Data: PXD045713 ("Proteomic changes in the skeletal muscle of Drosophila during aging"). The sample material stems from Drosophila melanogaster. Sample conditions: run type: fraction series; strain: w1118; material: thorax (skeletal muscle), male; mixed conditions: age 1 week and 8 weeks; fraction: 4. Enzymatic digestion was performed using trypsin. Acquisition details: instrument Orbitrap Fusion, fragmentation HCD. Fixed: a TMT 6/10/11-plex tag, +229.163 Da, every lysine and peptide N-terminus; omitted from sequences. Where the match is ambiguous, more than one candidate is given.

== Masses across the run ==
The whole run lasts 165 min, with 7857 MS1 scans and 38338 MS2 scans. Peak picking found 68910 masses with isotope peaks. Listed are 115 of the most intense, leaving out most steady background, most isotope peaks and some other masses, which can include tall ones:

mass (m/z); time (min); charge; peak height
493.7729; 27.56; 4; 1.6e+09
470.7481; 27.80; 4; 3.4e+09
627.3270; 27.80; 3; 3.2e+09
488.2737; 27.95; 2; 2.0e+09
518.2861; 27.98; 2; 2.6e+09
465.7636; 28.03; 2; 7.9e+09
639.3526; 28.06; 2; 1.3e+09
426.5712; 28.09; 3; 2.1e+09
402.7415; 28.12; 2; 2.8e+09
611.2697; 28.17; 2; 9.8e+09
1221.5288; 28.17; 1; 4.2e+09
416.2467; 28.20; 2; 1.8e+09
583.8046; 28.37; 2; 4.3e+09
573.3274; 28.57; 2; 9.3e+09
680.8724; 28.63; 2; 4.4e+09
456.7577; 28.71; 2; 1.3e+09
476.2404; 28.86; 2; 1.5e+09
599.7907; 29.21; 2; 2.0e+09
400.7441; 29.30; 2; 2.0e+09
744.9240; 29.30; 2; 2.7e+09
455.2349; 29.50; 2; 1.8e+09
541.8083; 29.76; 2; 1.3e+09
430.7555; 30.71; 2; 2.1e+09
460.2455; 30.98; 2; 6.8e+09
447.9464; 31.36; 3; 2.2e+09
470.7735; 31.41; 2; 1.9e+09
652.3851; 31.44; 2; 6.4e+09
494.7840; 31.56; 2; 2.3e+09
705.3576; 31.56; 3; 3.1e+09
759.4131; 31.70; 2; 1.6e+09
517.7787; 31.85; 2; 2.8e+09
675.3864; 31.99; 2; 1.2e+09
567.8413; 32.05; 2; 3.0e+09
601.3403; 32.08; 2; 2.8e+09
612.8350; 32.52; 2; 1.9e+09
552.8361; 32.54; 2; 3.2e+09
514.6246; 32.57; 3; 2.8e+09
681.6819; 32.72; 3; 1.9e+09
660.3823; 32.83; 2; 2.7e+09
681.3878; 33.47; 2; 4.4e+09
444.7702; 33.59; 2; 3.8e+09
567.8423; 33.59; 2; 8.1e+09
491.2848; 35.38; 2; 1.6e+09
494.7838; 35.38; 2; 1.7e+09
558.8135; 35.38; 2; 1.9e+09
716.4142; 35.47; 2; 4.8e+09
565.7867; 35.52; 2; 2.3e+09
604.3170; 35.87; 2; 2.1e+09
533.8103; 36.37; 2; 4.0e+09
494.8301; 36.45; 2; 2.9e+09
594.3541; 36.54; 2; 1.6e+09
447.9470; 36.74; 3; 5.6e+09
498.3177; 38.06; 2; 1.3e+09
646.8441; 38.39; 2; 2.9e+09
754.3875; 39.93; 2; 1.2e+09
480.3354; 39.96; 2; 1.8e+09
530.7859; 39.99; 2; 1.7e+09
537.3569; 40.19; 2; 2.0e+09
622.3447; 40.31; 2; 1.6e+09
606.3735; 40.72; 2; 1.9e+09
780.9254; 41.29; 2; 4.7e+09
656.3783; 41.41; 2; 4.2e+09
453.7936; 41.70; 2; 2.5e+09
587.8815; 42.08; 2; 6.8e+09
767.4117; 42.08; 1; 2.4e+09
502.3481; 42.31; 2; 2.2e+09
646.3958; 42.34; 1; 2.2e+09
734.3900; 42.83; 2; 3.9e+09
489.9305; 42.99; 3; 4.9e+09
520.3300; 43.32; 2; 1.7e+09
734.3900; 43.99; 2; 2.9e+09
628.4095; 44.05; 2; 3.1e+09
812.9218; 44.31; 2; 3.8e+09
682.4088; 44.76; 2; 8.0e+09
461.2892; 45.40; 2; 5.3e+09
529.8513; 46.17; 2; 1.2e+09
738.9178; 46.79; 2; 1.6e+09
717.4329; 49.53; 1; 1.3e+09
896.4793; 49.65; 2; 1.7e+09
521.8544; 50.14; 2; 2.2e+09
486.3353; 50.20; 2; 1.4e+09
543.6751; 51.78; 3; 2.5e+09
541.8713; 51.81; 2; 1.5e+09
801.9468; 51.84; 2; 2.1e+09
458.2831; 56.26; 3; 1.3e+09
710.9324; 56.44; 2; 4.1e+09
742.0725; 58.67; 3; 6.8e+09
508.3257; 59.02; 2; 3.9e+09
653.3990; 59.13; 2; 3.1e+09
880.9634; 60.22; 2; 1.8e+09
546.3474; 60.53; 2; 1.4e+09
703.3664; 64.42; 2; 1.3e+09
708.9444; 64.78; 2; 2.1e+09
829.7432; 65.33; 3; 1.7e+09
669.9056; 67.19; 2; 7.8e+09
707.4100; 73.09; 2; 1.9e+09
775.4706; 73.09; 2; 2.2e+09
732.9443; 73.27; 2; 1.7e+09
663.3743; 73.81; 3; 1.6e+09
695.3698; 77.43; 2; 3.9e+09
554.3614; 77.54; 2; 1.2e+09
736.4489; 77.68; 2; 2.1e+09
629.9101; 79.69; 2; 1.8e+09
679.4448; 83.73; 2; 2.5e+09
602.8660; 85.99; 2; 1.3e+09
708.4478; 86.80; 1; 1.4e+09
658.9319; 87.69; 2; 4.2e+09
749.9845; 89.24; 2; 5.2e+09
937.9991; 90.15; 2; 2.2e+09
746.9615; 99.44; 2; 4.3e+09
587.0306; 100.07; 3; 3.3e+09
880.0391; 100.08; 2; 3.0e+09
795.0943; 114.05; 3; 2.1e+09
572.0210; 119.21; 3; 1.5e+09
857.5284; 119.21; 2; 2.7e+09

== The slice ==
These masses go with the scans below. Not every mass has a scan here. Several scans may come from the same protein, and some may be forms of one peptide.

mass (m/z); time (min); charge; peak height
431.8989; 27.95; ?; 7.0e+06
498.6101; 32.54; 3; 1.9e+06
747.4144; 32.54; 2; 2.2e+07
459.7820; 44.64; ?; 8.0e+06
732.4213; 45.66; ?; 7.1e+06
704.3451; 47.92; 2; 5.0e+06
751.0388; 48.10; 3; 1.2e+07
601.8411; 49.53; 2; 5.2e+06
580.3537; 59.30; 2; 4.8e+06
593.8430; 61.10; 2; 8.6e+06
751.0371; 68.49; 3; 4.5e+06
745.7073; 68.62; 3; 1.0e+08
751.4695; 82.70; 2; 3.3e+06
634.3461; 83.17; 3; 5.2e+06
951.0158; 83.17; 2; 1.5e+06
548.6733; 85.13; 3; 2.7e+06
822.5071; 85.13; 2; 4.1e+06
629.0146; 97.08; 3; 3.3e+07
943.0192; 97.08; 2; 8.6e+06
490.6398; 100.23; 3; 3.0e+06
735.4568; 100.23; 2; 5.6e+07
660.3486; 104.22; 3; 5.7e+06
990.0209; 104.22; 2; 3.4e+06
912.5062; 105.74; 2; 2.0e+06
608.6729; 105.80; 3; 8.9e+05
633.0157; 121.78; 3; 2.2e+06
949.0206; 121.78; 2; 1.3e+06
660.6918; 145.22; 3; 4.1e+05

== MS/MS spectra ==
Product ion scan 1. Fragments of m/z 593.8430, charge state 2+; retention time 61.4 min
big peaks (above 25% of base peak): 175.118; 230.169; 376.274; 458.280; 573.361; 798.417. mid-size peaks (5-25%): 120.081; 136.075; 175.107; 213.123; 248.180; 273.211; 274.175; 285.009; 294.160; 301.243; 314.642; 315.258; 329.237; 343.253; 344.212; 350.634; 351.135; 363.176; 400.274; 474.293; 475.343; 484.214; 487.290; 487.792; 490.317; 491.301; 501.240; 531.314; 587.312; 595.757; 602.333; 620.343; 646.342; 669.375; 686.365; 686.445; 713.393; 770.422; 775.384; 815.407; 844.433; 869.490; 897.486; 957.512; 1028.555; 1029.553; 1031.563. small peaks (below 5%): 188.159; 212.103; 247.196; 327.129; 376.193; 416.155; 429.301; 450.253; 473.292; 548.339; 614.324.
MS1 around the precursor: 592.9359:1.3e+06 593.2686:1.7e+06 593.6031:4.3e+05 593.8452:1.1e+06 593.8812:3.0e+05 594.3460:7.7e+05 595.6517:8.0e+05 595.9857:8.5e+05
Marked peaks: 175.118 is y1 +R, 501.240 is y4 +PND, 614.324 is y5 +I, 713.393 is y6 +V, 844.433 is y7 +M, 343.253 is b1 +I, 474.293 is b2 +M, 573.361 is b3 +V, 686.445 is b4 +I, 484.214 is y4-NH3, 315.258 is a1, 327.129 is PND internal, 230.169 is whole tag
Assignment: IMVIPNDR (prob. 0.95)
Protein: Ubiquitin carboxyl-terminal hydrolase 7 (Usp7, Q9VYQ8)

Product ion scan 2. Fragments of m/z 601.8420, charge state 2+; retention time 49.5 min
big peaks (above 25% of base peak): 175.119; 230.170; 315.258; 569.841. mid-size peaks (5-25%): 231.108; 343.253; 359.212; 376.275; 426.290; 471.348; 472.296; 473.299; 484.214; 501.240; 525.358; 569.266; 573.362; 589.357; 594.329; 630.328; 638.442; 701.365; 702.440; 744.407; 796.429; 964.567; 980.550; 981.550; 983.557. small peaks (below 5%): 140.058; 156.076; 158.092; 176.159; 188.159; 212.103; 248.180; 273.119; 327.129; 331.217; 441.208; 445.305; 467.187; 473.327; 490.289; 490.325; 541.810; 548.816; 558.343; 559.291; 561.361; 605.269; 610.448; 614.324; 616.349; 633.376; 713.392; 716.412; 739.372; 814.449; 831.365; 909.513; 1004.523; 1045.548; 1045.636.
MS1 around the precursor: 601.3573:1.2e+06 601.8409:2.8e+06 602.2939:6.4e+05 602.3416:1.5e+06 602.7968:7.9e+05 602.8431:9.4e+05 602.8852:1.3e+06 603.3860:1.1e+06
Compared with scan 1, this peptide measures about 16.00 Da heavier. Recurring here: scan 1's b1, y1, y4, y5 and y6. Shifted by that mass: scan 1's b2 to 490.289, b3 to 589.357, b4 to 702.440.
Marked peaks: 175.119 is y1 +R, 501.240 is y4 +PND, 614.324 is y5 +I, 713.392 is y6 +V, 343.253 is b1 +I, 490.289 is b2 +M(ox), 589.357 is b3 +V, 702.440 is b4 +I, 158.092 is y1-NH3, 273.119 is y2-NH3, 484.214 is y4-NH3, 796.429 is y7-CH4SO, 426.290 is b2-CH4SO, 525.358 is b3-CH4SO, 638.442 is b4-CH4SO, 964.567 is b7-CH4SO, 315.258 is a1, 561.361 is a3, 569.841 is precursor-CH4SO++, 327.129 is PND internal, 230.170 is whole tag
Assignment: IM(ox)VIPNDR (prob. 0.99)
Protein: Ubiquitin carboxyl-terminal hydrolase 7 (Usp7, Q9VYQ8)

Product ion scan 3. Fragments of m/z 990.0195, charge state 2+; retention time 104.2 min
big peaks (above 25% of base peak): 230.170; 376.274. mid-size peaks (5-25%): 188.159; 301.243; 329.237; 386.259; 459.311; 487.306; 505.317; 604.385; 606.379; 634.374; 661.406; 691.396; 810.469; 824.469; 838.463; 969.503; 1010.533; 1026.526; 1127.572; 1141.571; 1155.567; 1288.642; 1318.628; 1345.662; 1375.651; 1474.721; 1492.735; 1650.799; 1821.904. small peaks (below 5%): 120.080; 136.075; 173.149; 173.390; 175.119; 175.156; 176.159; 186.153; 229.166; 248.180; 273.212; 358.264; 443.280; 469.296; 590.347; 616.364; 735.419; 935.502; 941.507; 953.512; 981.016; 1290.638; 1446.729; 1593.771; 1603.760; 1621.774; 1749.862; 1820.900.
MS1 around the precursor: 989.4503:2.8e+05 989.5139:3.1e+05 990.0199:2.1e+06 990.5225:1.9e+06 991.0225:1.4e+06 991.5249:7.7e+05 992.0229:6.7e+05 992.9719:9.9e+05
Marked peaks: 376.274 is y1 +K, 505.317 is y2 +E, 604.385 is y3 +V, 661.406 is y4 +G, 824.469 is y5 +Y, 953.512 is y6 +E, 1010.533 is y7 +G, 1141.571 is y8 +M, 1288.642 is y9 +F, 1345.662 is y10 +G, 1492.735 is y11 +F, 1593.771 is y12 +T, 1650.799 is y13 +G, 329.237 is b1 +V, 386.259 is b2 +G, 487.306 is b3 +T, 634.374 is b4 +F, 691.396 is b5 +G, 838.463 is b6 +F, 969.503 is b7 +M, 1026.526 is b8 +G, 1155.567 is b9 +E, 1318.628 is b10 +Y, 1375.651 is b11 +G, 1474.721 is b12 +V, 1603.760 is b13 +E, 935.502 is y6-H2O, 469.296 is b3-H2O, 616.364 is b4-H2O, 301.243 is a1, 358.264 is a2, 459.311 is a3, 606.379 is a4, 810.469 is a6, 941.507 is a7, 1127.572 is a9, 1290.638 is a10, 1446.729 is a12, 981.016 is precursor-H2O++, 120.080 is immonium F, 136.075 is immonium Y, 230.170 is whole tag
Assignment: VGTFGFMGEYGVEK (prob. 0.99)
Protein: LD27406p (Dmel\CG8531, Q7K0W1)

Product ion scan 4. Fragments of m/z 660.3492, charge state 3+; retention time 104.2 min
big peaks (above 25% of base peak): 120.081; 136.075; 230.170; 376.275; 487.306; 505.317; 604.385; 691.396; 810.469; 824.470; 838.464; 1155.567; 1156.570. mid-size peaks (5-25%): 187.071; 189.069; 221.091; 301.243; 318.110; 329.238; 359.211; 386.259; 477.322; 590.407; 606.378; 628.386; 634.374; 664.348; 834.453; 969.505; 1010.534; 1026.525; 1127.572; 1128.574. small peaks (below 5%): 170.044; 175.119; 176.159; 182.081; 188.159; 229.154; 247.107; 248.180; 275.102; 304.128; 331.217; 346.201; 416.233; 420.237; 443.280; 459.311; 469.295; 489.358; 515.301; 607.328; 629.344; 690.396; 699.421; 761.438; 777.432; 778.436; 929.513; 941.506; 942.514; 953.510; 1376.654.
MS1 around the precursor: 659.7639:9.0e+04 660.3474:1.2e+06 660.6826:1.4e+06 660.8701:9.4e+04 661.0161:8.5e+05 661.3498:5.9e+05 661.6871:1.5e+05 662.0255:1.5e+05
Same neutral mass as scan 3, in a different charge state and at about the same time. Recurring here: scan 3's b8, b9, y1, y2, y3, y5, y6 and y7.
Marked peaks: 376.275 is y1 +K, 505.317 is y2 +E, 604.385 is y3 +V, 824.470 is y5 +YG, 953.510 is y6 +E, 1010.534 is y7 +G, 329.238 is b1 +V, 386.259 is b2 +G, 487.306 is b3 +T, 634.374 is b4 +F, 691.396 is b5 +G, 838.464 is b6 +F, 969.505 is b7 +M, 1026.525 is b8 +G, 1155.567 is b9 +E, 469.295 is b3-H2O, 301.243 is a1, 459.311 is a3, 606.378 is a4, 810.469 is a6, 941.506 is a7, 1127.572 is a9, 187.071 is GE internal, 189.069 is MG internal, 221.091 is YG internal, 318.110 is MGE internal, 120.081 is immonium F, 136.075 is immonium Y, 230.170 is whole tag, 942.514 is a7 M+1, 1128.574 is a9 M+1, 1156.570 is b9 M+1
Assignment: VGTFGFMGEYGVEK (prob. 0.99)
Protein: LD27406p (Dmel\CG8531, Q7K0W1)

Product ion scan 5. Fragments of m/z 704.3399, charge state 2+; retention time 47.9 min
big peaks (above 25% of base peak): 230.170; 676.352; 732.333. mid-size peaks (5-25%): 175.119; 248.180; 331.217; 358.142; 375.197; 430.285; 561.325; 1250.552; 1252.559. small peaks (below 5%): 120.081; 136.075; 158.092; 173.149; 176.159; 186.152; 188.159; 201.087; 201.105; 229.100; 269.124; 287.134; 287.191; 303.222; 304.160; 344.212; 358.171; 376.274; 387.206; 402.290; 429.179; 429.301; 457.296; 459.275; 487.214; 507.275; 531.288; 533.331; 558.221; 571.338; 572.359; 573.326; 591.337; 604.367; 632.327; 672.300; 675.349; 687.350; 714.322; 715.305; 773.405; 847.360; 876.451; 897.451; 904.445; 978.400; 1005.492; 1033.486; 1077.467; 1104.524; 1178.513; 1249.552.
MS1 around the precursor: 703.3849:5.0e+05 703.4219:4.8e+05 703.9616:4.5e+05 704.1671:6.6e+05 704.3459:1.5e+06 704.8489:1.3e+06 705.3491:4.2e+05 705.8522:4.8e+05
Marked peaks: 175.119 is y1 +R, 304.160 is y2 +E, 375.197 is y3 +A, 732.333 is y6 +PME, 847.360 is y7 +D, 978.400 is y8 +M, 1077.467 is y9 +V, 331.217 is b1 +T, 430.285 is b2 +V, 561.325 is b3 +M, 676.352 is b4 +D, 773.405 is b5 +P, 904.445 is b6 +M, 1033.486 is b7 +E, 1104.524 is b8 +A, 158.092 is y1-NH3, 287.134 is y2-NH3, 358.171 is y3-NH3, 487.214 is y4-NH3, 714.322 is y6-H2O, 715.305 is y6-NH3, 303.222 is a1, 402.290 is a2, 533.331 is a3, 876.451 is a6, 1005.492 is a7, 201.087 is EA internal, 201.105 is PM-CO internal, 229.100 is PM internal, 358.142 is PME internal, 429.179 is PMEA internal, 558.221 is PMEAE internal, 230.170 is whole tag
Assignment: TVMDPMEAER (prob. 0.99)
Protein: LD27406p (Dmel\CG8531, Q7K0W1)

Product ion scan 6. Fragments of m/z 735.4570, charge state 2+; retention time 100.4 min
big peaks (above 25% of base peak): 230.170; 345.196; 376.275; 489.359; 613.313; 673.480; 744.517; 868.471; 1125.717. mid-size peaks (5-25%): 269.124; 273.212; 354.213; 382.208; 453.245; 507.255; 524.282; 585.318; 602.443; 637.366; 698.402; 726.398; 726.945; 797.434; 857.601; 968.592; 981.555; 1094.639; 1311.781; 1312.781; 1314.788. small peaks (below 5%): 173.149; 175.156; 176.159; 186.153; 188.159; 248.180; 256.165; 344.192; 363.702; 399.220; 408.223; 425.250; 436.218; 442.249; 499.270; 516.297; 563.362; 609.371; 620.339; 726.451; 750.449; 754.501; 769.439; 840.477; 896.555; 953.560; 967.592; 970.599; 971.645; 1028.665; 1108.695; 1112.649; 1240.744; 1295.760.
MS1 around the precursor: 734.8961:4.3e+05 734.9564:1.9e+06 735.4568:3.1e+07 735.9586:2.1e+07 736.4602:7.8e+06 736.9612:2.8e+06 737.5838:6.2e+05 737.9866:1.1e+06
Marked peaks: 376.275 is y1 +K, 489.359 is y2 +L, 602.443 is y3 +L, 673.480 is y4 +A, 744.517 is y5 +A, 857.601 is y6 +L, 971.645 is y7 +N, 1028.665 is y8 +G, 1125.717 is y9 +P, 563.362 is y9++, 345.196 is b1 +D, 442.249 is b2 +P, 499.270 is b3 +G, 613.313 is b4 +N, 726.398 is b5 +L, 797.434 is b6 +A, 868.471 is b7 +A, 981.555 is b8 +L, 1094.639 is b9 +L, 1108.695 is y9-NH3, 585.318 is a4, 698.402 is a5, 769.439 is a6, 840.477 is a7, 953.560 is a8, 726.451 is precursor-H2O++, 726.945 is precursor-NH3++, 256.165 is LAA internal, 269.124 is PGN internal, 382.208 is PGNL internal, 453.245 is PGNLA internal, 524.282 is PGNLAA internal, 230.170 is whole tag
Assignment: DPGNLAALLK (prob. 0.99)
Protein: Transient receptor potential cation channel protein painless (pain, Q9W0Y6)

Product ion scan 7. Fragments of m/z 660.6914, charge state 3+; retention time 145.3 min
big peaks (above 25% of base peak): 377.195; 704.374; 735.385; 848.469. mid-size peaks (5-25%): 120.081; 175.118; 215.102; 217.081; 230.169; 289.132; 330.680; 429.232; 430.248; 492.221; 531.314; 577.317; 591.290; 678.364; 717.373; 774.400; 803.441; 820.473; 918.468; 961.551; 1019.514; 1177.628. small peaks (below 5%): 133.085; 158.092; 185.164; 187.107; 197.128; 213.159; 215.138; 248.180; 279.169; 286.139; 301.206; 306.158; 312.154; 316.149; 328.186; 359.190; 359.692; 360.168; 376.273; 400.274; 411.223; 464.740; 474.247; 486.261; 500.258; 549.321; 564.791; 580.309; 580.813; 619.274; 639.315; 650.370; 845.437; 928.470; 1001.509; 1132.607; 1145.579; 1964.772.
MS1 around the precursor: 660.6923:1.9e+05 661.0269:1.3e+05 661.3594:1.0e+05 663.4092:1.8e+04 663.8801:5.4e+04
Marked peaks: 175.118 is y1 +R, 306.158 is y2 +M, 377.195 is y3 +A, 492.221 is y4 +D, 591.290 is y5 +V, 704.374 is y6 +L, 803.441 is y7 +V, 918.468 is y8 +D, 1019.514 is y9 +T, 1132.607 is y10 +L, 301.206 is b1 +A, 430.248 is b2 +E, 577.317 is b3 +F, 678.364 is b4 +T, 735.385 is b5 +G, 848.469 is b6 +L, 961.551 is b7 +L, 1177.628 is b9 +TD, 158.092 is y1-NH3, 289.132 is y2-NH3, 360.168 is y3-NH3, 1001.509 is y9-H2O, 717.373 is b5-H2O, 549.321 is a3, 650.370 is a4, 820.473 is a6, 185.164 is VL-CO internal, 187.107 is DV-CO internal, 197.128 is LT-H2O internal, 213.159 is VL internal, 215.102 is DV internal, 215.138 is LT internal, 217.081 is TD internal, 286.139 is VDA internal, 316.149 is TDV internal, 328.186 is DVL internal, 429.232 is LTDV internal, 120.081 is immonium F, 230.169 is whole tag
Assignment: AEFTGLLTDVLVDAMR (prob. 0.99)
Protein: ARF GTPase-activating protein Git (Git, Q95RG8)

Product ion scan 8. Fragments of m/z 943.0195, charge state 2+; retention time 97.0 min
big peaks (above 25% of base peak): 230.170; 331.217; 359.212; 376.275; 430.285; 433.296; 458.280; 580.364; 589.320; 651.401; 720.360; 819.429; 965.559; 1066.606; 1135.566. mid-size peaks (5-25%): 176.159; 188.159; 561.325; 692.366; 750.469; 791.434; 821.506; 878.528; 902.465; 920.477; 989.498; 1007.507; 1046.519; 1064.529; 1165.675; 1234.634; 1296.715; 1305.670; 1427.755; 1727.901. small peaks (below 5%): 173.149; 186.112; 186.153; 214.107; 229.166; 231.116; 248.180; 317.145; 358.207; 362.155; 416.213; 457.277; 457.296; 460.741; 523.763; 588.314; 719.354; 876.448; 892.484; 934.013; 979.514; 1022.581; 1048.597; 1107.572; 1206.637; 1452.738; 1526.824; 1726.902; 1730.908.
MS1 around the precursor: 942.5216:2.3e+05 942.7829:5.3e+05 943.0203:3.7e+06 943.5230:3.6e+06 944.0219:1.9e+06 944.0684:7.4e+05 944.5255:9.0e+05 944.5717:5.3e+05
Marked peaks: 376.275 is y1 +K, 433.296 is y2 +G, 580.364 is y3 +F, 651.401 is y4 +A, 750.469 is y5 +V, 821.506 is y6 +A, 878.528 is y7 +G, 965.559 is y8 +S, 1066.606 is y9 +T, 1165.675 is y10 +V, 1296.715 is y11 +M, 1427.755 is y12 +M, 1526.824 is y13 +V, 359.212 is b1 +E, 458.280 is b2 +V, 589.320 is b3 +M, 720.360 is b4 +M, 819.429 is b5 +V, 920.477 is b6 +T, 1007.507 is b7 +S, 1064.529 is b8 +G, 1135.566 is b9 +A, 1234.634 is b10 +V, 1305.670 is b11 +A, 1452.738 is b12 +F, 1048.597 is y9-H2O, 902.465 is b6-H2O, 989.498 is b7-H2O, 1046.519 is b8-H2O, 331.217 is a1, 430.285 is a2, 561.325 is a3, 692.366 is a4, 791.434 is a5, 892.484 is a6, 979.514 is a7, 1107.572 is a9, 1206.637 is a10, 934.013 is precursor-H2O++, 231.116 is VM internal, 317.145 is TSGA internal, 362.155 is VMM internal, 230.170 is whole tag
Assignment: EVMMVTSGAVAFGK (prob. 0.99)
Protein: Delta-1-pyrroline-5-carboxylate synthase (P5CS, Q9VNW6)

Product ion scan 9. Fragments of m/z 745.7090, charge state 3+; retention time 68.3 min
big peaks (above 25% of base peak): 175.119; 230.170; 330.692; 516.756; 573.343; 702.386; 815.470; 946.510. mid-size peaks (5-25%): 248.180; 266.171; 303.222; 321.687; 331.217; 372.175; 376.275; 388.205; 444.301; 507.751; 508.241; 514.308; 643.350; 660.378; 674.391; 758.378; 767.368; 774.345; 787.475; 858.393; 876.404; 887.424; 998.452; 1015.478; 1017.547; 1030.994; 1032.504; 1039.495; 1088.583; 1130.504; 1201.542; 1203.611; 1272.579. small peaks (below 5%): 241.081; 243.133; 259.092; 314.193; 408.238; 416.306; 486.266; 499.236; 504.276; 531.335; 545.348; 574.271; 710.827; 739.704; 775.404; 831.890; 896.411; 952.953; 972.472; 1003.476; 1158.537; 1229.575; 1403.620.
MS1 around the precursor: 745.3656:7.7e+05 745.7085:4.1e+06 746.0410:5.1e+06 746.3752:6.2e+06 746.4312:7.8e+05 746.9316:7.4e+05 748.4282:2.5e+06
Marked peaks: 175.119 is y1 +R, 531.335 is y4 +SLR, 266.171 is y4++, 660.378 is y5 +E, 330.692 is y5++, 775.404 is y6 +D, 388.205 is y6++, 1032.504 is y8 +QE, 516.756 is y8++, 574.271 is y9++ +D, 710.827 is y12++ +MAA, 767.368 is y13++ +I, 831.890 is y14++ +E, 896.411 is y15++ +E, 952.953 is y16++ +I, 331.217 is b1 +T, 444.301 is b2 +I, 573.343 is b3 +E, 702.386 is b4 +E, 815.470 is b5 +I, 946.510 is b6 +M, 1017.547 is b7 +A, 1088.583 is b8 +A, 1203.611 is b9 +D, 1030.994 is b16++, 314.193 is y2-NH3, 514.308 is y4-NH3, 643.350 is y5-NH3, 321.687 is y5-H2O++, 758.378 is y6-NH3, 887.424 is y7-NH3, 1015.478 is y8-NH3, 507.751 is y8-H2O++, 508.241 is y8-NH3++, 1130.504 is y9-NH3, 1201.542 is y10-NH3, 1272.579 is y11-NH3, 1403.620 is y12-NH3, 303.222 is a1, 416.306 is a2, 545.348 is a3, 674.391 is a4, 787.475 is a5, 739.704 is precursor-H2O+++, 241.081 is EE-H2O internal, 243.133 is IE internal, 259.092 is EE internal, 372.175 is IEE internal, 486.266 is ESLR internal, 230.170 is whole tag
Assignment: TIEEIMAADQEDESLRR (prob. 0.99)
Protein: Rho GDP-dissociation inhibitor 3 (RhoGDI, Q9VW59)

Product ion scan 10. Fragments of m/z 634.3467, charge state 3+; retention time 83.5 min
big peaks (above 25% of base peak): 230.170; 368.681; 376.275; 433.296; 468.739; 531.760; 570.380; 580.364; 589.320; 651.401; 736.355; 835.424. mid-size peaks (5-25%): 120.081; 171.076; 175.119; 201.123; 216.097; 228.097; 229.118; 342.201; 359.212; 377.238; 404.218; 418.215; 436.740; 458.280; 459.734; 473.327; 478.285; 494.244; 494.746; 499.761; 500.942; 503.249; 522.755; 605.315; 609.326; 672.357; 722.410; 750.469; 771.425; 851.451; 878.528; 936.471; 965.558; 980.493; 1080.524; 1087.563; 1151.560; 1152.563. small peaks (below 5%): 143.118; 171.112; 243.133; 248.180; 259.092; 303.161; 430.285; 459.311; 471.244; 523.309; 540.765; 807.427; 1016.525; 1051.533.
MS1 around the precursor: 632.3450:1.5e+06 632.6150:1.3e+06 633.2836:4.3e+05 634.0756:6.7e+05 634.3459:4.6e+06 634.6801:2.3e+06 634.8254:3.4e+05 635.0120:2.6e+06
Against scan 8, this peptide measures about 15.99 Da heavier. The peaks in common include that scan's b2, y1, y2, y3, y4, y5, y7 and y8. Moved by the same mass: that scan's b3 to 605.315, b4 to 736.355, b5 to 835.424, b6 to 936.471, b8 to 1080.524.
Marked peaks: 376.275 is y1 +K, 433.296 is y2 +G, 580.364 is y3 +F, 651.401 is y4 +A, 750.469 is y5 +V, 878.528 is y7 +GA, 965.558 is y8 +S, 359.212 is b1 +E, 458.280 is b2 +V, 605.315 is b3 +M(ox), 736.355 is b4 +M, 835.424 is b5 +V, 936.471 is b6 +T, 1080.524 is b8 +SG, 1151.560 is b9 +A, 672.357 is b4-CH4SO, 771.425 is b5-CH4SO, 1016.525 is b8-CH4SO, 1087.563 is b9-CH4SO, 430.285 is a2, 807.427 is a5, 143.118 is AV-CO internal, 171.112 is AV internal, 201.123 is VT internal, 216.097 is SGA internal, 120.081 is immonium F, 230.170 is whole tag, 1152.563 is b9 M+1
Assignment: EVM(ox)MVTSGAVAFGK (prob. 0.65); EVMM(ox)VTSGAVAFGK (prob. 0.35)
Same sequence; the site is what is uncertain.
Protein: Delta-1-pyrroline-5-carboxylate synthase (P5CS, Q9VNW6)

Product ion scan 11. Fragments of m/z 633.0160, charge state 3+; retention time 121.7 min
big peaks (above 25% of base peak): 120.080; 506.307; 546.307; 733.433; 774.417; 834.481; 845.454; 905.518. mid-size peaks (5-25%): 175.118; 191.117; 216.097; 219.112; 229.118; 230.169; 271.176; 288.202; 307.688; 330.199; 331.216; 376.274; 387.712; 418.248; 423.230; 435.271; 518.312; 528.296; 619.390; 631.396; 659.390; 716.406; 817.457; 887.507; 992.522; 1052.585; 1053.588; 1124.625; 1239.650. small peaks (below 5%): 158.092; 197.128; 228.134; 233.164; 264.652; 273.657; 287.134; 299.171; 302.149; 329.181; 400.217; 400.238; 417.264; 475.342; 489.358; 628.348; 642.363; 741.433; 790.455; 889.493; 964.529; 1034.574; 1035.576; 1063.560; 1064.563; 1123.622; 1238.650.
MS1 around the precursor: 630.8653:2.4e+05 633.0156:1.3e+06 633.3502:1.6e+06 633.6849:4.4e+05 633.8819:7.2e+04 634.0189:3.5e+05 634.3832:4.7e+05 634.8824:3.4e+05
Marked peaks: 175.118 is y1 +R, 288.202 is y2 +L, 435.271 is y3 +F, 506.307 is y4 +A, 619.390 is y5 +L, 733.433 is y6 +N, 834.481 is y7 +T, 905.518 is y8 +A, 1052.585 is y9 +F, 1123.622 is y10 +A, 1238.650 is y11 +D, 331.216 is b1 +T, 418.248 is b2 +S, 546.307 is b3 +Q, 659.390 is b4 +I, 774.417 is b5 +D, 845.454 is b6 +A, 992.522 is b7 +F, 1063.560 is b8 +A, 158.092 is y1-NH3, 271.176 is y2-NH3, 716.406 is y6-NH3, 817.457 is y7-NH3, 887.507 is y8-H2O, 1034.574 is y9-H2O, 400.238 is b2-H2O, 528.296 is b3-H2O, 642.363 is b4-NH3, 518.312 is a3, 631.396 is a4, 964.529 is a7, 191.117 is AF-CO internal, 216.097 is SQ internal, 219.112 is AF internal, 228.134 is NL internal, 229.118 is ID internal, 287.134 is ATN internal, 299.171 is NLA internal, 329.181 is SQI internal, 400.217 is ATNL internal, 120.080 is immonium F, 230.169 is whole tag, 1053.588 is y9 M+1, 1064.563 is b8 M+1, 1124.625 is y10 M+1
Assignment: TSQIDAFATNLAFLR (prob. 0.99)
Protein: Multiple inositol polyphosphate phosphatase 1 (Mipp2, O96420)

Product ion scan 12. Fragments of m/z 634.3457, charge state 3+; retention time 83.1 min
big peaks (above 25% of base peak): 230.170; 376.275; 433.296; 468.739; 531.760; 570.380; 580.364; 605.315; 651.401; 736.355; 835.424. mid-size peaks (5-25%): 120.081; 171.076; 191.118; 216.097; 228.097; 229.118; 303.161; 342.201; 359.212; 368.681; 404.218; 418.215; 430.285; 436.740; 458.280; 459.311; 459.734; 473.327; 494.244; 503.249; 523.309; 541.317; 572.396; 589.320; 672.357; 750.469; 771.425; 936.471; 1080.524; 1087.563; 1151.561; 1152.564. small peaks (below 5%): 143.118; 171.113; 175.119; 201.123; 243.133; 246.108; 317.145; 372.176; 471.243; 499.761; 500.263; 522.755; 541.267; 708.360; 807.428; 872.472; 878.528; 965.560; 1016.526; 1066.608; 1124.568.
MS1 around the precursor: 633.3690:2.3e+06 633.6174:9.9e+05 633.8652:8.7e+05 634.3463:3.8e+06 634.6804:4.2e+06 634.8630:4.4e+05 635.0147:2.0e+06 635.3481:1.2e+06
Relative to scan 8, the neutral mass is about 15.99 Da heavier. The peaks in common include scan 8's y1, y2, y3, y4, y5, y7, y8 and y9. Moved by the same mass: that scan's b3 to 605.315, b4 to 736.355, b5 to 835.424, b6 to 936.471, b8 to 1080.524.
Marked peaks: 376.275 is y1 +K, 433.296 is y2 +G, 580.364 is y3 +F, 651.401 is y4 +A, 750.469 is y5 +V, 878.528 is y7 +GA, 965.560 is y8 +S, 1066.608 is y9 +T, 359.212 is b1 +E, 458.280 is b2 +V, 605.315 is b3 +M(ox), 736.355 is b4 +M, 835.424 is b5 +V, 936.471 is b6 +T, 1080.524 is b8 +SG, 1151.561 is b9 +A, 541.317 is b3-CH4SO, 672.357 is b4-CH4SO, 771.425 is b5-CH4SO, 872.472 is b6-CH4SO, 1016.526 is b8-CH4SO, 1087.563 is b9-CH4SO, 430.285 is a2, 708.360 is a4, 807.428 is a5, 143.118 is AV-CO internal, 171.113 is AV internal, 201.123 is VT internal, 216.097 is SGA internal, 228.097 is TSG-H2O internal, 246.108 is TSG internal, 317.145 is TSGA internal, 120.081 is immonium F, 230.170 is whole tag, 1152.564 is b9 M+1
Assignment: EVM(ox)MVTSGAVAFGK (prob. 0.95)
Protein: Delta-1-pyrroline-5-carboxylate synthase (P5CS, Q9VNW6)

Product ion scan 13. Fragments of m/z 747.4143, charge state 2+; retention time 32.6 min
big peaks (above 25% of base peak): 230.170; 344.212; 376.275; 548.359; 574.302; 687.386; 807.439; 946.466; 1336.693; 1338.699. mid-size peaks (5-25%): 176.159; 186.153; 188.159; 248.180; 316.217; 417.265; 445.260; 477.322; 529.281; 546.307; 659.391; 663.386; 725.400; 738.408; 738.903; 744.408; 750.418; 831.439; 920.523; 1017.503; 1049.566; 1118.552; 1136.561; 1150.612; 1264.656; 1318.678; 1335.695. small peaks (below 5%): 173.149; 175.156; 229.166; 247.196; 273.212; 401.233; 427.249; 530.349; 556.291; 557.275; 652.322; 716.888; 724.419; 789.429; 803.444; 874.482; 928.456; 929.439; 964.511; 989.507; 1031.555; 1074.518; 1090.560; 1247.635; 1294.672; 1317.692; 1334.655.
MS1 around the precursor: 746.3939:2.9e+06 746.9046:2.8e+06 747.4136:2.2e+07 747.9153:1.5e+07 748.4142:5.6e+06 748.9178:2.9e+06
Marked peaks: 376.275 is y1 +K, 477.322 is y2 +T, 548.359 is y3 +A, 663.386 is y4 +D, 750.418 is y5 +S, 807.439 is y6 +G, 920.523 is y7 +L, 1049.566 is y8 +E, 1150.612 is y9 +T, 344.212 is b1 +N, 445.260 is b2 +T, 574.302 is b3 +E, 687.386 is b4 +L, 744.408 is b5 +G, 831.439 is b6 +S, 946.466 is b7 +D, 1017.503 is b8 +A, 1118.552 is b9 +T, 530.349 is y3-H2O, 789.429 is y6-H2O, 1031.555 is y8-H2O, 427.249 is b2-H2O, 556.291 is b3-H2O, 557.275 is b3-NH3, 928.456 is b7-H2O, 929.439 is b7-NH3, 316.217 is a1, 417.265 is a2, 546.307 is a3, 659.391 is a4, 803.444 is a6, 989.507 is a8, 1090.560 is a9, 738.408 is precursor-H2O++, 738.903 is precursor-NH3++, 230.170 is whole tag
Assignment: NTELGSDATK (prob. 0.99)
Protein: Chromatin-remodeling complex ATPase chain Iswi (Iswi, Q24368)

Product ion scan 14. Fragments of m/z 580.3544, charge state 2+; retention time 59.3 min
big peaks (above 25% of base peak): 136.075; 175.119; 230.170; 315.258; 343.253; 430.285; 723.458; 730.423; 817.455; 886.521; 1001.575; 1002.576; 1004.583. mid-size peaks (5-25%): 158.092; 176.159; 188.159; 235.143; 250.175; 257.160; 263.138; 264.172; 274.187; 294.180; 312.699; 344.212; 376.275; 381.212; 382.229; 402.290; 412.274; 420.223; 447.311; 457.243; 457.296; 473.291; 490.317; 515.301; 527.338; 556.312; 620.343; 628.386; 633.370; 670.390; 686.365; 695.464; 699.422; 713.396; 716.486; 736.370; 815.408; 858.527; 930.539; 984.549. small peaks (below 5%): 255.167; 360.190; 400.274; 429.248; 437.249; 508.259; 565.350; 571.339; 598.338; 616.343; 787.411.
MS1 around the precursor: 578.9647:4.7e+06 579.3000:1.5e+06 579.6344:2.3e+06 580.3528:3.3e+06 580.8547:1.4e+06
Marked peaks: 175.119 is y1 +R, 274.187 is y2 +V, 437.249 is y3 +Y, 633.370 is y5 +PV, 730.423 is y6 +P, 817.455 is y7 +S, 343.253 is b1 +L, 430.285 is b2 +S, 527.338 is b3 +P, 723.458 is b5 +PV, 886.521 is b6 +Y, 158.092 is y1-NH3, 257.160 is y2-NH3, 420.223 is y3-NH3, 616.343 is y5-NH3, 713.396 is y6-NH3, 412.274 is b2-H2O, 315.258 is a1, 402.290 is a2, 695.464 is a5, 858.527 is a6, 235.143 is VY-CO internal, 263.138 is VY internal, 294.180 is PPV internal, 360.190 is PVY internal, 381.212 is SPPV internal, 457.243 is PPVY internal, 556.312 is PPVYV internal, 136.075 is immonium Y, 230.170 is whole tag
Assignment: LSPPVYVR (prob. 0.99)
Protein: Ubiquitin carboxyl-terminal hydrolase 7 (Usp7, Q9VYQ8)

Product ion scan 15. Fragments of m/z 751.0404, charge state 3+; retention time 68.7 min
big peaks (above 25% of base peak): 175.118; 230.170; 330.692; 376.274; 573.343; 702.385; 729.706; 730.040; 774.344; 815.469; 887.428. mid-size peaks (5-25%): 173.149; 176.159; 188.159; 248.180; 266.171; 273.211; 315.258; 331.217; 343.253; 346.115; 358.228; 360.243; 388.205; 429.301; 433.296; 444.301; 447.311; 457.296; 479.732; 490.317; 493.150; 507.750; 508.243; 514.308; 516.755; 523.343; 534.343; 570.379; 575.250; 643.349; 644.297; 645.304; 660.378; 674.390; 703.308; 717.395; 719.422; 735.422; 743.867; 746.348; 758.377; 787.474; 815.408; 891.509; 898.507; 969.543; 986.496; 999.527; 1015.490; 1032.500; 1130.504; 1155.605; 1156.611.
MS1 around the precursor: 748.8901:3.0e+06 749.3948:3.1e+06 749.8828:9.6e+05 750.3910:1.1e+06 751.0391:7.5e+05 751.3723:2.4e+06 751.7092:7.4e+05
Relative to scan 9, the neutral mass is about 15.99 Da heavier. Shared peaks include scan 9's b5, y1, y4++, y5, y5++, y6++, y8 and y8++.
Marked peaks: 175.118 is y1 +R, 266.171 is y4++ +SLR, 660.378 is y5 +E, 330.692 is y5++, 388.205 is y6++ +D, 1032.500 is y8 +QE, 516.755 is y8++, 645.304 is y11++ +AAD, 331.217 is b1 +T, 444.301 is b2 +I, 573.343 is b3 +E, 702.385 is b4 +E, 815.469 is b5 +I, 514.308 is y4-NH3, 643.349 is y5-NH3, 758.377 is y6-NH3, 507.750 is y8-H2O++, 508.243 is y8-NH3++, 1130.504 is y9-NH3, 898.507 is b6-CH4SO, 969.543 is b7-CH4SO, 1155.605 is b9-CH4SO, 674.390 is a4, 787.474 is a5, 729.706 is precursor-CH4SO+++, 230.170 is whole tag, 1156.611 is b9-CH4SO M+1
Assignment: TIEEIM(ox)AADQEDESLRR (prob. 0.99)
Protein: Rho GDP-dissociation inhibitor 3 (RhoGDI, Q9VW59)

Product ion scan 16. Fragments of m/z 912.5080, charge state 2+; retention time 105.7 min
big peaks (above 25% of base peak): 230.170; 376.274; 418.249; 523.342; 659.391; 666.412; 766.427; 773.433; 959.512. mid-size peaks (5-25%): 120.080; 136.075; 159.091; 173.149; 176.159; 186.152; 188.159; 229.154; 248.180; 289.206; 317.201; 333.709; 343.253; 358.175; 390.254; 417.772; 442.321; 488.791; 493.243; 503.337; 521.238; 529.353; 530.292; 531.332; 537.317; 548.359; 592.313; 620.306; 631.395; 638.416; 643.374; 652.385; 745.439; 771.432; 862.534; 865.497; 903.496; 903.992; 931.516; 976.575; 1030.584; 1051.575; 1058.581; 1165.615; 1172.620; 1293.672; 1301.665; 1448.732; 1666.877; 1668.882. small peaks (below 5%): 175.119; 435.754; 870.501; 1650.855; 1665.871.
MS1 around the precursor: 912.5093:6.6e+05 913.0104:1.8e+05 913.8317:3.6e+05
Marked peaks: 376.274 is y1 +K, 523.342 is y2 +F, 652.385 is y3 +E, 766.427 is y4 +N, 865.497 is y5 +V, 1051.575 is y6 +W, 1165.615 is y7 +N, 1293.672 is y8 +Q, 317.201 is b1 +S, 418.249 is b2 +T, 531.332 is b3 +L, 659.391 is b4 +Q, 773.433 is b5 +N, 959.512 is b6 +W, 1058.581 is b7 +V, 1172.620 is b8 +N, 1301.665 is b9 +E, 1448.732 is b10 +F, 289.206 is a1, 390.254 is a2, 503.337 is a3, 631.395 is a4, 745.439 is a5, 931.516 is a6, 1030.584 is a7, 903.496 is precursor-H2O++, 903.992 is precursor-NH3++, 120.080 is immonium F, 159.091 is immonium W, 230.170 is whole tag
Assignment: STLQNWVNEFK (prob. 0.99)
Protein: Chromatin-remodeling complex ATPase chain Iswi (Iswi, Q24368)

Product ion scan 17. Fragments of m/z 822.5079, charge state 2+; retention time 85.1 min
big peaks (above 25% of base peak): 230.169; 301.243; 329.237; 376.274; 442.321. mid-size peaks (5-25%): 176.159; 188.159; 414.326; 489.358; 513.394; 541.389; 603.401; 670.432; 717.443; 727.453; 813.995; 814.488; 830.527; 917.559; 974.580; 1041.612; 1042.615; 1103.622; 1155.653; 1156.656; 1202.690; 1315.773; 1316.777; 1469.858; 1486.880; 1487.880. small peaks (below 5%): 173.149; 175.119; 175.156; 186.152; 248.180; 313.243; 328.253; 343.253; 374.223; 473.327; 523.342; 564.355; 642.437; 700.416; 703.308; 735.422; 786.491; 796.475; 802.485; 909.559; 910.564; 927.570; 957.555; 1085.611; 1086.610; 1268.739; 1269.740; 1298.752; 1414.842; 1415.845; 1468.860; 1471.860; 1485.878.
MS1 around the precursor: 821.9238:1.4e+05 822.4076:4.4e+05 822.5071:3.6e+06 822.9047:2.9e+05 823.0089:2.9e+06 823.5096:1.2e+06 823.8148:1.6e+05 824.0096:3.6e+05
Marked peaks: 376.274 is y1 +K, 489.358 is y2 +L, 603.401 is y3 +N, 717.443 is y4 +N, 830.527 is y5 +L, 917.559 is y6 +S, 974.580 is y7 +G, 1103.622 is y8 +E, 1202.690 is y9 +V, 1315.773 is y10 +L, 329.237 is b1 +V, 442.321 is b2 +L, 541.389 is b3 +V, 670.432 is b4 +E, 727.453 is b5 +G, 814.488 is b6 +S, 927.570 is b7 +L, 1041.612 is b8 +N, 1155.653 is b9 +N, 1268.739 is b10 +L, 700.416 is y4-NH3, 957.555 is y7-NH3, 1085.611 is y8-H2O, 1298.752 is y10-NH3, 796.475 is b6-H2O, 909.559 is b7-H2O, 301.243 is a1, 414.326 is a2, 513.394 is a3, 642.437 is a4, 786.491 is a6, 813.995 is precursor-NH3++, 230.169 is whole tag, 910.564 is b7-H2O M+1, 1042.615 is b8 M+1, 1156.656 is b9 M+1, 1316.777 is y10 M+1
Assignment: VLVEGSLNNLK (prob. 0.99)
Protein: Regulator of nonsense transcripts 1 homolog (Upf1, Q9VYS3)

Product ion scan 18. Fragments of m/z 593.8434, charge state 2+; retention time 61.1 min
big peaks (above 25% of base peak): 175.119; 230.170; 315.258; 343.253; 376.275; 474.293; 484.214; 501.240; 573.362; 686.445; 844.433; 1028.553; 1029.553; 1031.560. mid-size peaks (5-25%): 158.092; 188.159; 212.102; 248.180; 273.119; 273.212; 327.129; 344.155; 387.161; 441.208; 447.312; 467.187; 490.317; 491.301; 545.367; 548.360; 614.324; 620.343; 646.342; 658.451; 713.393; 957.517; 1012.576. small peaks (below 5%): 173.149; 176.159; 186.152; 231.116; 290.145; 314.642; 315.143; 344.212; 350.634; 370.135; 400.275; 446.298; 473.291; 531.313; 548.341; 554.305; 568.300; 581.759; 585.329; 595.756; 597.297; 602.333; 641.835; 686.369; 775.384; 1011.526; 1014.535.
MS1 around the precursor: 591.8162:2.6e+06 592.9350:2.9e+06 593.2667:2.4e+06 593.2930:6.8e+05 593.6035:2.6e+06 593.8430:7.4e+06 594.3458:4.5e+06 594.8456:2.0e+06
Same precursor as scan 1 and at about the same time. The peaks in common include that scan's b2, b3, b4, y1, y4, y5, y6 and y7.
Marked peaks: 175.119 is y1 +R, 290.145 is y2 +D, 501.240 is y4 +PN, 614.324 is y5 +I, 713.393 is y6 +V, 844.433 is y7 +M, 343.253 is b1 +I, 474.293 is b2 +M, 573.362 is b3 +V, 686.445 is b4 +I, 1012.576 is b7 +PND, 158.092 is y1-NH3, 273.119 is y2-NH3, 387.161 is y3-NH3, 484.214 is y4-NH3, 597.297 is y5-NH3, 315.258 is a1, 446.298 is a2, 545.367 is a3, 658.451 is a4, 585.329 is precursor-NH3++, 212.102 is PN internal, 231.116 is MV internal, 327.129 is PND internal, 230.170 is whole tag
Assignment: IMVIPNDR (prob. 0.99)
Protein: Ubiquitin carboxyl-terminal hydrolase 7 (Usp7, Q9VYQ8)

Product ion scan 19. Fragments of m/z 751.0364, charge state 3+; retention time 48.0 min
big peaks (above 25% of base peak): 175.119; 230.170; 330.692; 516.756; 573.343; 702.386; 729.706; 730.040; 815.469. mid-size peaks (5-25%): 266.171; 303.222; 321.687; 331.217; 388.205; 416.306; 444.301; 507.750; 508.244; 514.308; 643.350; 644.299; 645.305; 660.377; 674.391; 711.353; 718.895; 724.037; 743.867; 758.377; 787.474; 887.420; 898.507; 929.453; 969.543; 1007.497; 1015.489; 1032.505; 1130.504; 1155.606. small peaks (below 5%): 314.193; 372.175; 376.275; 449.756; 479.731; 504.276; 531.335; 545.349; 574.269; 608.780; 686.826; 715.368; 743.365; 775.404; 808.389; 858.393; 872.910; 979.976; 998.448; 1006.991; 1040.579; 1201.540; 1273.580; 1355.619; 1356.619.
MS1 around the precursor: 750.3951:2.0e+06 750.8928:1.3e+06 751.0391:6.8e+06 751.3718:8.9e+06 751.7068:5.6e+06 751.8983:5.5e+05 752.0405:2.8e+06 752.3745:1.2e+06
The same precursor as scan 15, but 21 min earlier. The peaks in common include scan 15's y1, y4++, y5, y5++, y6++, y8, y8++ and y11++.
Marked peaks: 175.119 is y1 +R, 531.335 is y4 +SLR, 266.171 is y4++, 660.377 is y5 +E, 330.692 is y5++, 775.404 is y6 +D, 388.205 is y6++, 1032.505 is y8 +QE, 516.756 is y8++, 574.269 is y9++ +D, 645.305 is y11++ +AA, 331.217 is b1 +T, 444.301 is b2 +I, 573.343 is b3 +E, 702.386 is b4 +E, 815.469 is b5 +I, 314.193 is y2-NH3, 514.308 is y4-NH3, 643.350 is y5-NH3, 321.687 is y5-H2O++, 758.377 is y6-NH3, 887.420 is y7-NH3, 507.750 is y8-H2O++, 508.244 is y8-NH3++, 1130.504 is y9-NH3, 1201.540 is y10-NH3, 898.507 is b6-CH4SO, 969.543 is b7-CH4SO, 1040.579 is b8-CH4SO, 1155.606 is b9-CH4SO, 303.222 is a1, 416.306 is a2, 545.349 is a3, 674.391 is a4, 787.474 is a5, 729.706 is precursor-CH4SO+++, 372.175 is IEE internal, 230.170 is whole tag
Assignment: TIEEIM(ox)AADQEDESLRR (prob. 0.99)
Protein: Rho GDP-dissociation inhibitor 3 (RhoGDI, Q9VW59)

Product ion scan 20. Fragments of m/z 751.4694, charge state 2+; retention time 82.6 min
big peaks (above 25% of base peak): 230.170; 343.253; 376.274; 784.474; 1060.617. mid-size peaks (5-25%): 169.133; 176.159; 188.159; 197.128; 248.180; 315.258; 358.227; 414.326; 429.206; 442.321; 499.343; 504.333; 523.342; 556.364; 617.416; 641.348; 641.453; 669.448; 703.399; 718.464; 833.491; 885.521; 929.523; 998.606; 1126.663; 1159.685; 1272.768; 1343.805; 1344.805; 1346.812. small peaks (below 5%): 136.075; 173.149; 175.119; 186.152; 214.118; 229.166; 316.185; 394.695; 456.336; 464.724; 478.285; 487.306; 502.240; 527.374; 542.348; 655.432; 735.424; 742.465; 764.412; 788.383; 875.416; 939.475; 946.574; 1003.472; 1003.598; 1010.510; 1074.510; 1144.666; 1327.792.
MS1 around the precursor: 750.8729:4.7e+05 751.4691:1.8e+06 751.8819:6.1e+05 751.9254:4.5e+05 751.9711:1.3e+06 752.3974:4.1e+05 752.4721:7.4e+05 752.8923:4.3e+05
Marked peaks: 376.274 is y1 +K, 504.333 is y2 +Q, 617.416 is y3 +L, 718.464 is y4 +T, 833.491 is y5 +D, 946.574 is y6 +L, 1003.598 is y7 +G, 1060.617 is y8 +G, 1159.685 is y9 +V, 343.253 is b1 +L, 442.321 is b2 +V, 499.343 is b3 +G, 556.364 is b4 +G, 669.448 is b5 +L, 784.474 is b6 +D, 885.521 is b7 +T, 998.606 is b8 +L, 1126.663 is b9 +Q, 487.306 is y2-NH3, 315.258 is a1, 414.326 is a2, 641.453 is a5, 742.465 is precursor-H2O++, 214.118 is VGG internal, 230.170 is whole tag
Assignment: LVGGLDTLQK (prob. 0.99)
Protein: RING-type E3 ubiquitin transferase (CYC4, Q7K231)

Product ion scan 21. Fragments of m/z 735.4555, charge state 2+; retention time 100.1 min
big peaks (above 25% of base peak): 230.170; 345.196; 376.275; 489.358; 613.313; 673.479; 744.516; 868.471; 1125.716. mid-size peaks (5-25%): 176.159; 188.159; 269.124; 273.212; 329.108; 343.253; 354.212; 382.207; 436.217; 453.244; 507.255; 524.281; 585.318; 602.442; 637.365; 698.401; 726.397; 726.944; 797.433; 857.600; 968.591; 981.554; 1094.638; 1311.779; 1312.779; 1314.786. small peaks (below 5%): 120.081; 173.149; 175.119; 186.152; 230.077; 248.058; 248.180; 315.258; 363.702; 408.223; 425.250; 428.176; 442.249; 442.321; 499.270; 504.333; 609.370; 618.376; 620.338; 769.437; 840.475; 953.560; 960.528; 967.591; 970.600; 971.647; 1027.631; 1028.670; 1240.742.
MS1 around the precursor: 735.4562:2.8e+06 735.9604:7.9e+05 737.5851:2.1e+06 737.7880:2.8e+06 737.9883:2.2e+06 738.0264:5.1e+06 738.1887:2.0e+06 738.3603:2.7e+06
Same precursor as scan 6 and at about the same time. Shared peaks include scan 6's y2, y3, y4, y5, y6, y7, y8 and y9.
Marked peaks: 376.275 is y1 +K, 489.358 is y2 +L, 602.442 is y3 +L, 673.479 is y4 +A, 744.516 is y5 +A, 857.600 is y6 +L, 971.647 is y7 +N, 1028.670 is y8 +G, 1125.716 is y9 +P, 345.196 is b1 +D, 442.249 is b2 +P, 499.270 is b3 +G, 613.313 is b4 +N, 726.397 is b5 +L, 797.433 is b6 +A, 868.471 is b7 +A, 981.554 is b8 +L, 1094.638 is b9 +L, 585.318 is a4, 698.401 is a5, 769.437 is a6, 840.475 is a7, 953.560 is a8, 726.944 is precursor-NH3++, 269.124 is PGN internal, 382.207 is PGNL internal, 453.244 is PGNLA internal, 524.281 is PGNLAA internal, 230.170 is whole tag
Assignment: DPGNLAALLK (prob. 0.99)
Protein: Transient receptor potential cation channel protein painless (pain, Q9W0Y6)

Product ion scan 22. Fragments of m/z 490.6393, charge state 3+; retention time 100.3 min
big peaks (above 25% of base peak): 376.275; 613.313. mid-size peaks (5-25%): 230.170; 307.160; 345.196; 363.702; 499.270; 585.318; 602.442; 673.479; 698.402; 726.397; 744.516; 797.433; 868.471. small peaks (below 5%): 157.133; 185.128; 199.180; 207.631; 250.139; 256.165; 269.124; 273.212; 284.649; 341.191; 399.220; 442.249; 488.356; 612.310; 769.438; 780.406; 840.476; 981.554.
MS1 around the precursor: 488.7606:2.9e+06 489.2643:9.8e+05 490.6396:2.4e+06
Same neutral mass as scan 21, in a different charge state and at about the same time. Recurring here: that scan's b5, b6, b7, b8, y1, y3, y4 and y5.
Marked peaks: 376.275 is y1 +K, 602.442 is y3 +LL, 673.479 is y4 +A, 744.516 is y5 +A, 345.196 is b1 +D, 442.249 is b2 +P, 499.270 is b3 +G, 613.313 is b4 +N, 726.397 is b5 +L, 797.433 is b6 +A, 868.471 is b7 +A, 981.554 is b8 +L, 780.406 is b6-NH3, 585.318 is a4, 698.402 is a5, 769.438 is a6, 840.476 is a7, 157.133 is LA-CO internal, 185.128 is LA internal, 256.165 is LAA internal, 269.124 is PGN internal, 230.170 is whole tag
Assignment: DPGNLAALLK (prob. 0.99)
Protein: Transient receptor potential cation channel protein painless (pain, Q9W0Y6)

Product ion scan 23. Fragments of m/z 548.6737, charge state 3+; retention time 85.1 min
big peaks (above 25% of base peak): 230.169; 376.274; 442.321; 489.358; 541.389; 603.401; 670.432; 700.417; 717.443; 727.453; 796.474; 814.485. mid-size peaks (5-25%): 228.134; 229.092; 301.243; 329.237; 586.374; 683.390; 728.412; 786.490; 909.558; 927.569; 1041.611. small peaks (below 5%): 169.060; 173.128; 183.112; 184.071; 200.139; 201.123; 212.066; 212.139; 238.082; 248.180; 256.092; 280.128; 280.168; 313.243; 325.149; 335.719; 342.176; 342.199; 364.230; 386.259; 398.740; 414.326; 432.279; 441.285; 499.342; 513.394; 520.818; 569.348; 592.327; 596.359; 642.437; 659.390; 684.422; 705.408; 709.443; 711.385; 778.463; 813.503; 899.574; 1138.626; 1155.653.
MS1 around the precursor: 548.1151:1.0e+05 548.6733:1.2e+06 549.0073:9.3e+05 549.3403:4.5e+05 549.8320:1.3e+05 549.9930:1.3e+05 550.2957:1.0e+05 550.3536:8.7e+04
Same neutral mass as scan 17, at another charge and at about the same time. Shared peaks include scan 17's b6, b7, b8, b9, y1, y2, y3 and y4.
Marked peaks: 376.274 is y1 +K, 489.358 is y2 +L, 603.401 is y3 +N, 717.443 is y4 +N, 329.237 is b1 +V, 442.321 is b2 +L, 541.389 is b3 +V, 670.432 is b4 +E, 727.453 is b5 +G, 814.485 is b6 +S, 927.569 is b7 +L, 1041.611 is b8 +N, 1155.653 is b9 +N, 586.374 is y3-NH3, 700.417 is y4-NH3, 813.503 is y5-NH3, 709.443 is b5-H2O, 796.474 is b6-H2O, 909.558 is b7-H2O, 1138.626 is b9-NH3, 301.243 is a1, 414.326 is a2, 513.394 is a3, 642.437 is a4, 786.490 is a6, 899.574 is a7, 173.128 is SL-CO internal, 183.112 is SL-H2O internal, 200.139 is LN-CO internal, 201.123 is SL internal, 228.134 is LN internal, 229.092 is NN internal, 342.176 is LNN internal, 342.199 is LVE internal, 230.169 is whole tag
Assignment: VLVEGSLNNLK (prob. 0.99)
Protein: Regulator of nonsense transcripts 1 homolog (Upf1, Q9VYS3)

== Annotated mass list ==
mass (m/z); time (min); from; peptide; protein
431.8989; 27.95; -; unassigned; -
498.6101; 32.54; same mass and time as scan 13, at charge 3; NTELGSDATK; Iswi
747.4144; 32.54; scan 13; NTELGSDATK; Iswi
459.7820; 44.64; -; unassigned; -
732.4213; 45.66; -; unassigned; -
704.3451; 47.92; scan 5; TVMDPMEAER; LD27406p (Q7K0W1)
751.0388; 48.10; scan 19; TIEEIM(ox)AADQEDESLRR; RhoGDI
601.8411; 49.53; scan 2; IM(ox)VIPNDR; Usp7
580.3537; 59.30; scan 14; LSPPVYVR; Usp7
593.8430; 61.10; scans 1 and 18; IMVIPNDR; Usp7
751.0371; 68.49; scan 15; TIEEIM(ox)AADQEDESLRR; RhoGDI
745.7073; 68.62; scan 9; TIEEIMAADQEDESLRR; RhoGDI
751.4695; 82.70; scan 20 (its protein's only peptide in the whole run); LVGGLDTLQK; CYC4 (rests on one peptide)
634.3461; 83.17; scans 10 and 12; EVM(ox)MVTSGAVAFGK; P5CS
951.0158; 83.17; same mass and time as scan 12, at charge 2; EVM(ox)MVTSGAVAFGK; P5CS
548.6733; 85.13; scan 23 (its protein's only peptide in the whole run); VLVEGSLNNLK; Upf1 (rests on one peptide)
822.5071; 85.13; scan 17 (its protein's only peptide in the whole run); VLVEGSLNNLK; Upf1 (rests on one peptide)
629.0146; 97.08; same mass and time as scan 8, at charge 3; EVMMVTSGAVAFGK; P5CS
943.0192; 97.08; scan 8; EVMMVTSGAVAFGK; P5CS
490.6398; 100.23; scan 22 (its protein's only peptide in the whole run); DPGNLAALLK; pain (rests on one peptide)
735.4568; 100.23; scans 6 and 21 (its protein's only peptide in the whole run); DPGNLAALLK; pain (rests on one peptide)
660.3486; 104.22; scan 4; VGTFGFMGEYGVEK; LD27406p (Q7K0W1)
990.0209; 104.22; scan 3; VGTFGFMGEYGVEK; LD27406p (Q7K0W1)
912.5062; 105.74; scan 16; STLQNWVNEFK; Iswi
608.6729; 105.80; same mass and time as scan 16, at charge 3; STLQNWVNEFK; Iswi
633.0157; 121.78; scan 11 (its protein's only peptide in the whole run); TSQIDAFATNLAFLR; Mipp2 (rests on one peptide)
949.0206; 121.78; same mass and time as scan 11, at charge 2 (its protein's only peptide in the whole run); TSQIDAFATNLAFLR; Mipp2 (rests on one peptide)
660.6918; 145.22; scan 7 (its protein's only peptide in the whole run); AEFTGLLTDVLVDAMR; Git (rests on one peptide)

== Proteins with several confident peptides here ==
- Scans 1, 2, 14 and 18: 2 peptides of Ubiquitin carboxyl-terminal hydrolase 7 (Usp7, Q9VYQ8). These scans cover residues 119-126 and 132-139 of its 1129 residues.
- Scans 3, 4 and 5: 2 peptides of LD27406p (Dmel\CG8531, Q7K0W1). These scans cover residues 318-331 and 396-405 of its 545 residues.
- Scans 13 and 16: 2 peptides of Chromatin-remodeling complex ATPase chain Iswi (Iswi, Q24368). These scans cover residues 187-197 and 757-766 of its 1027 residues.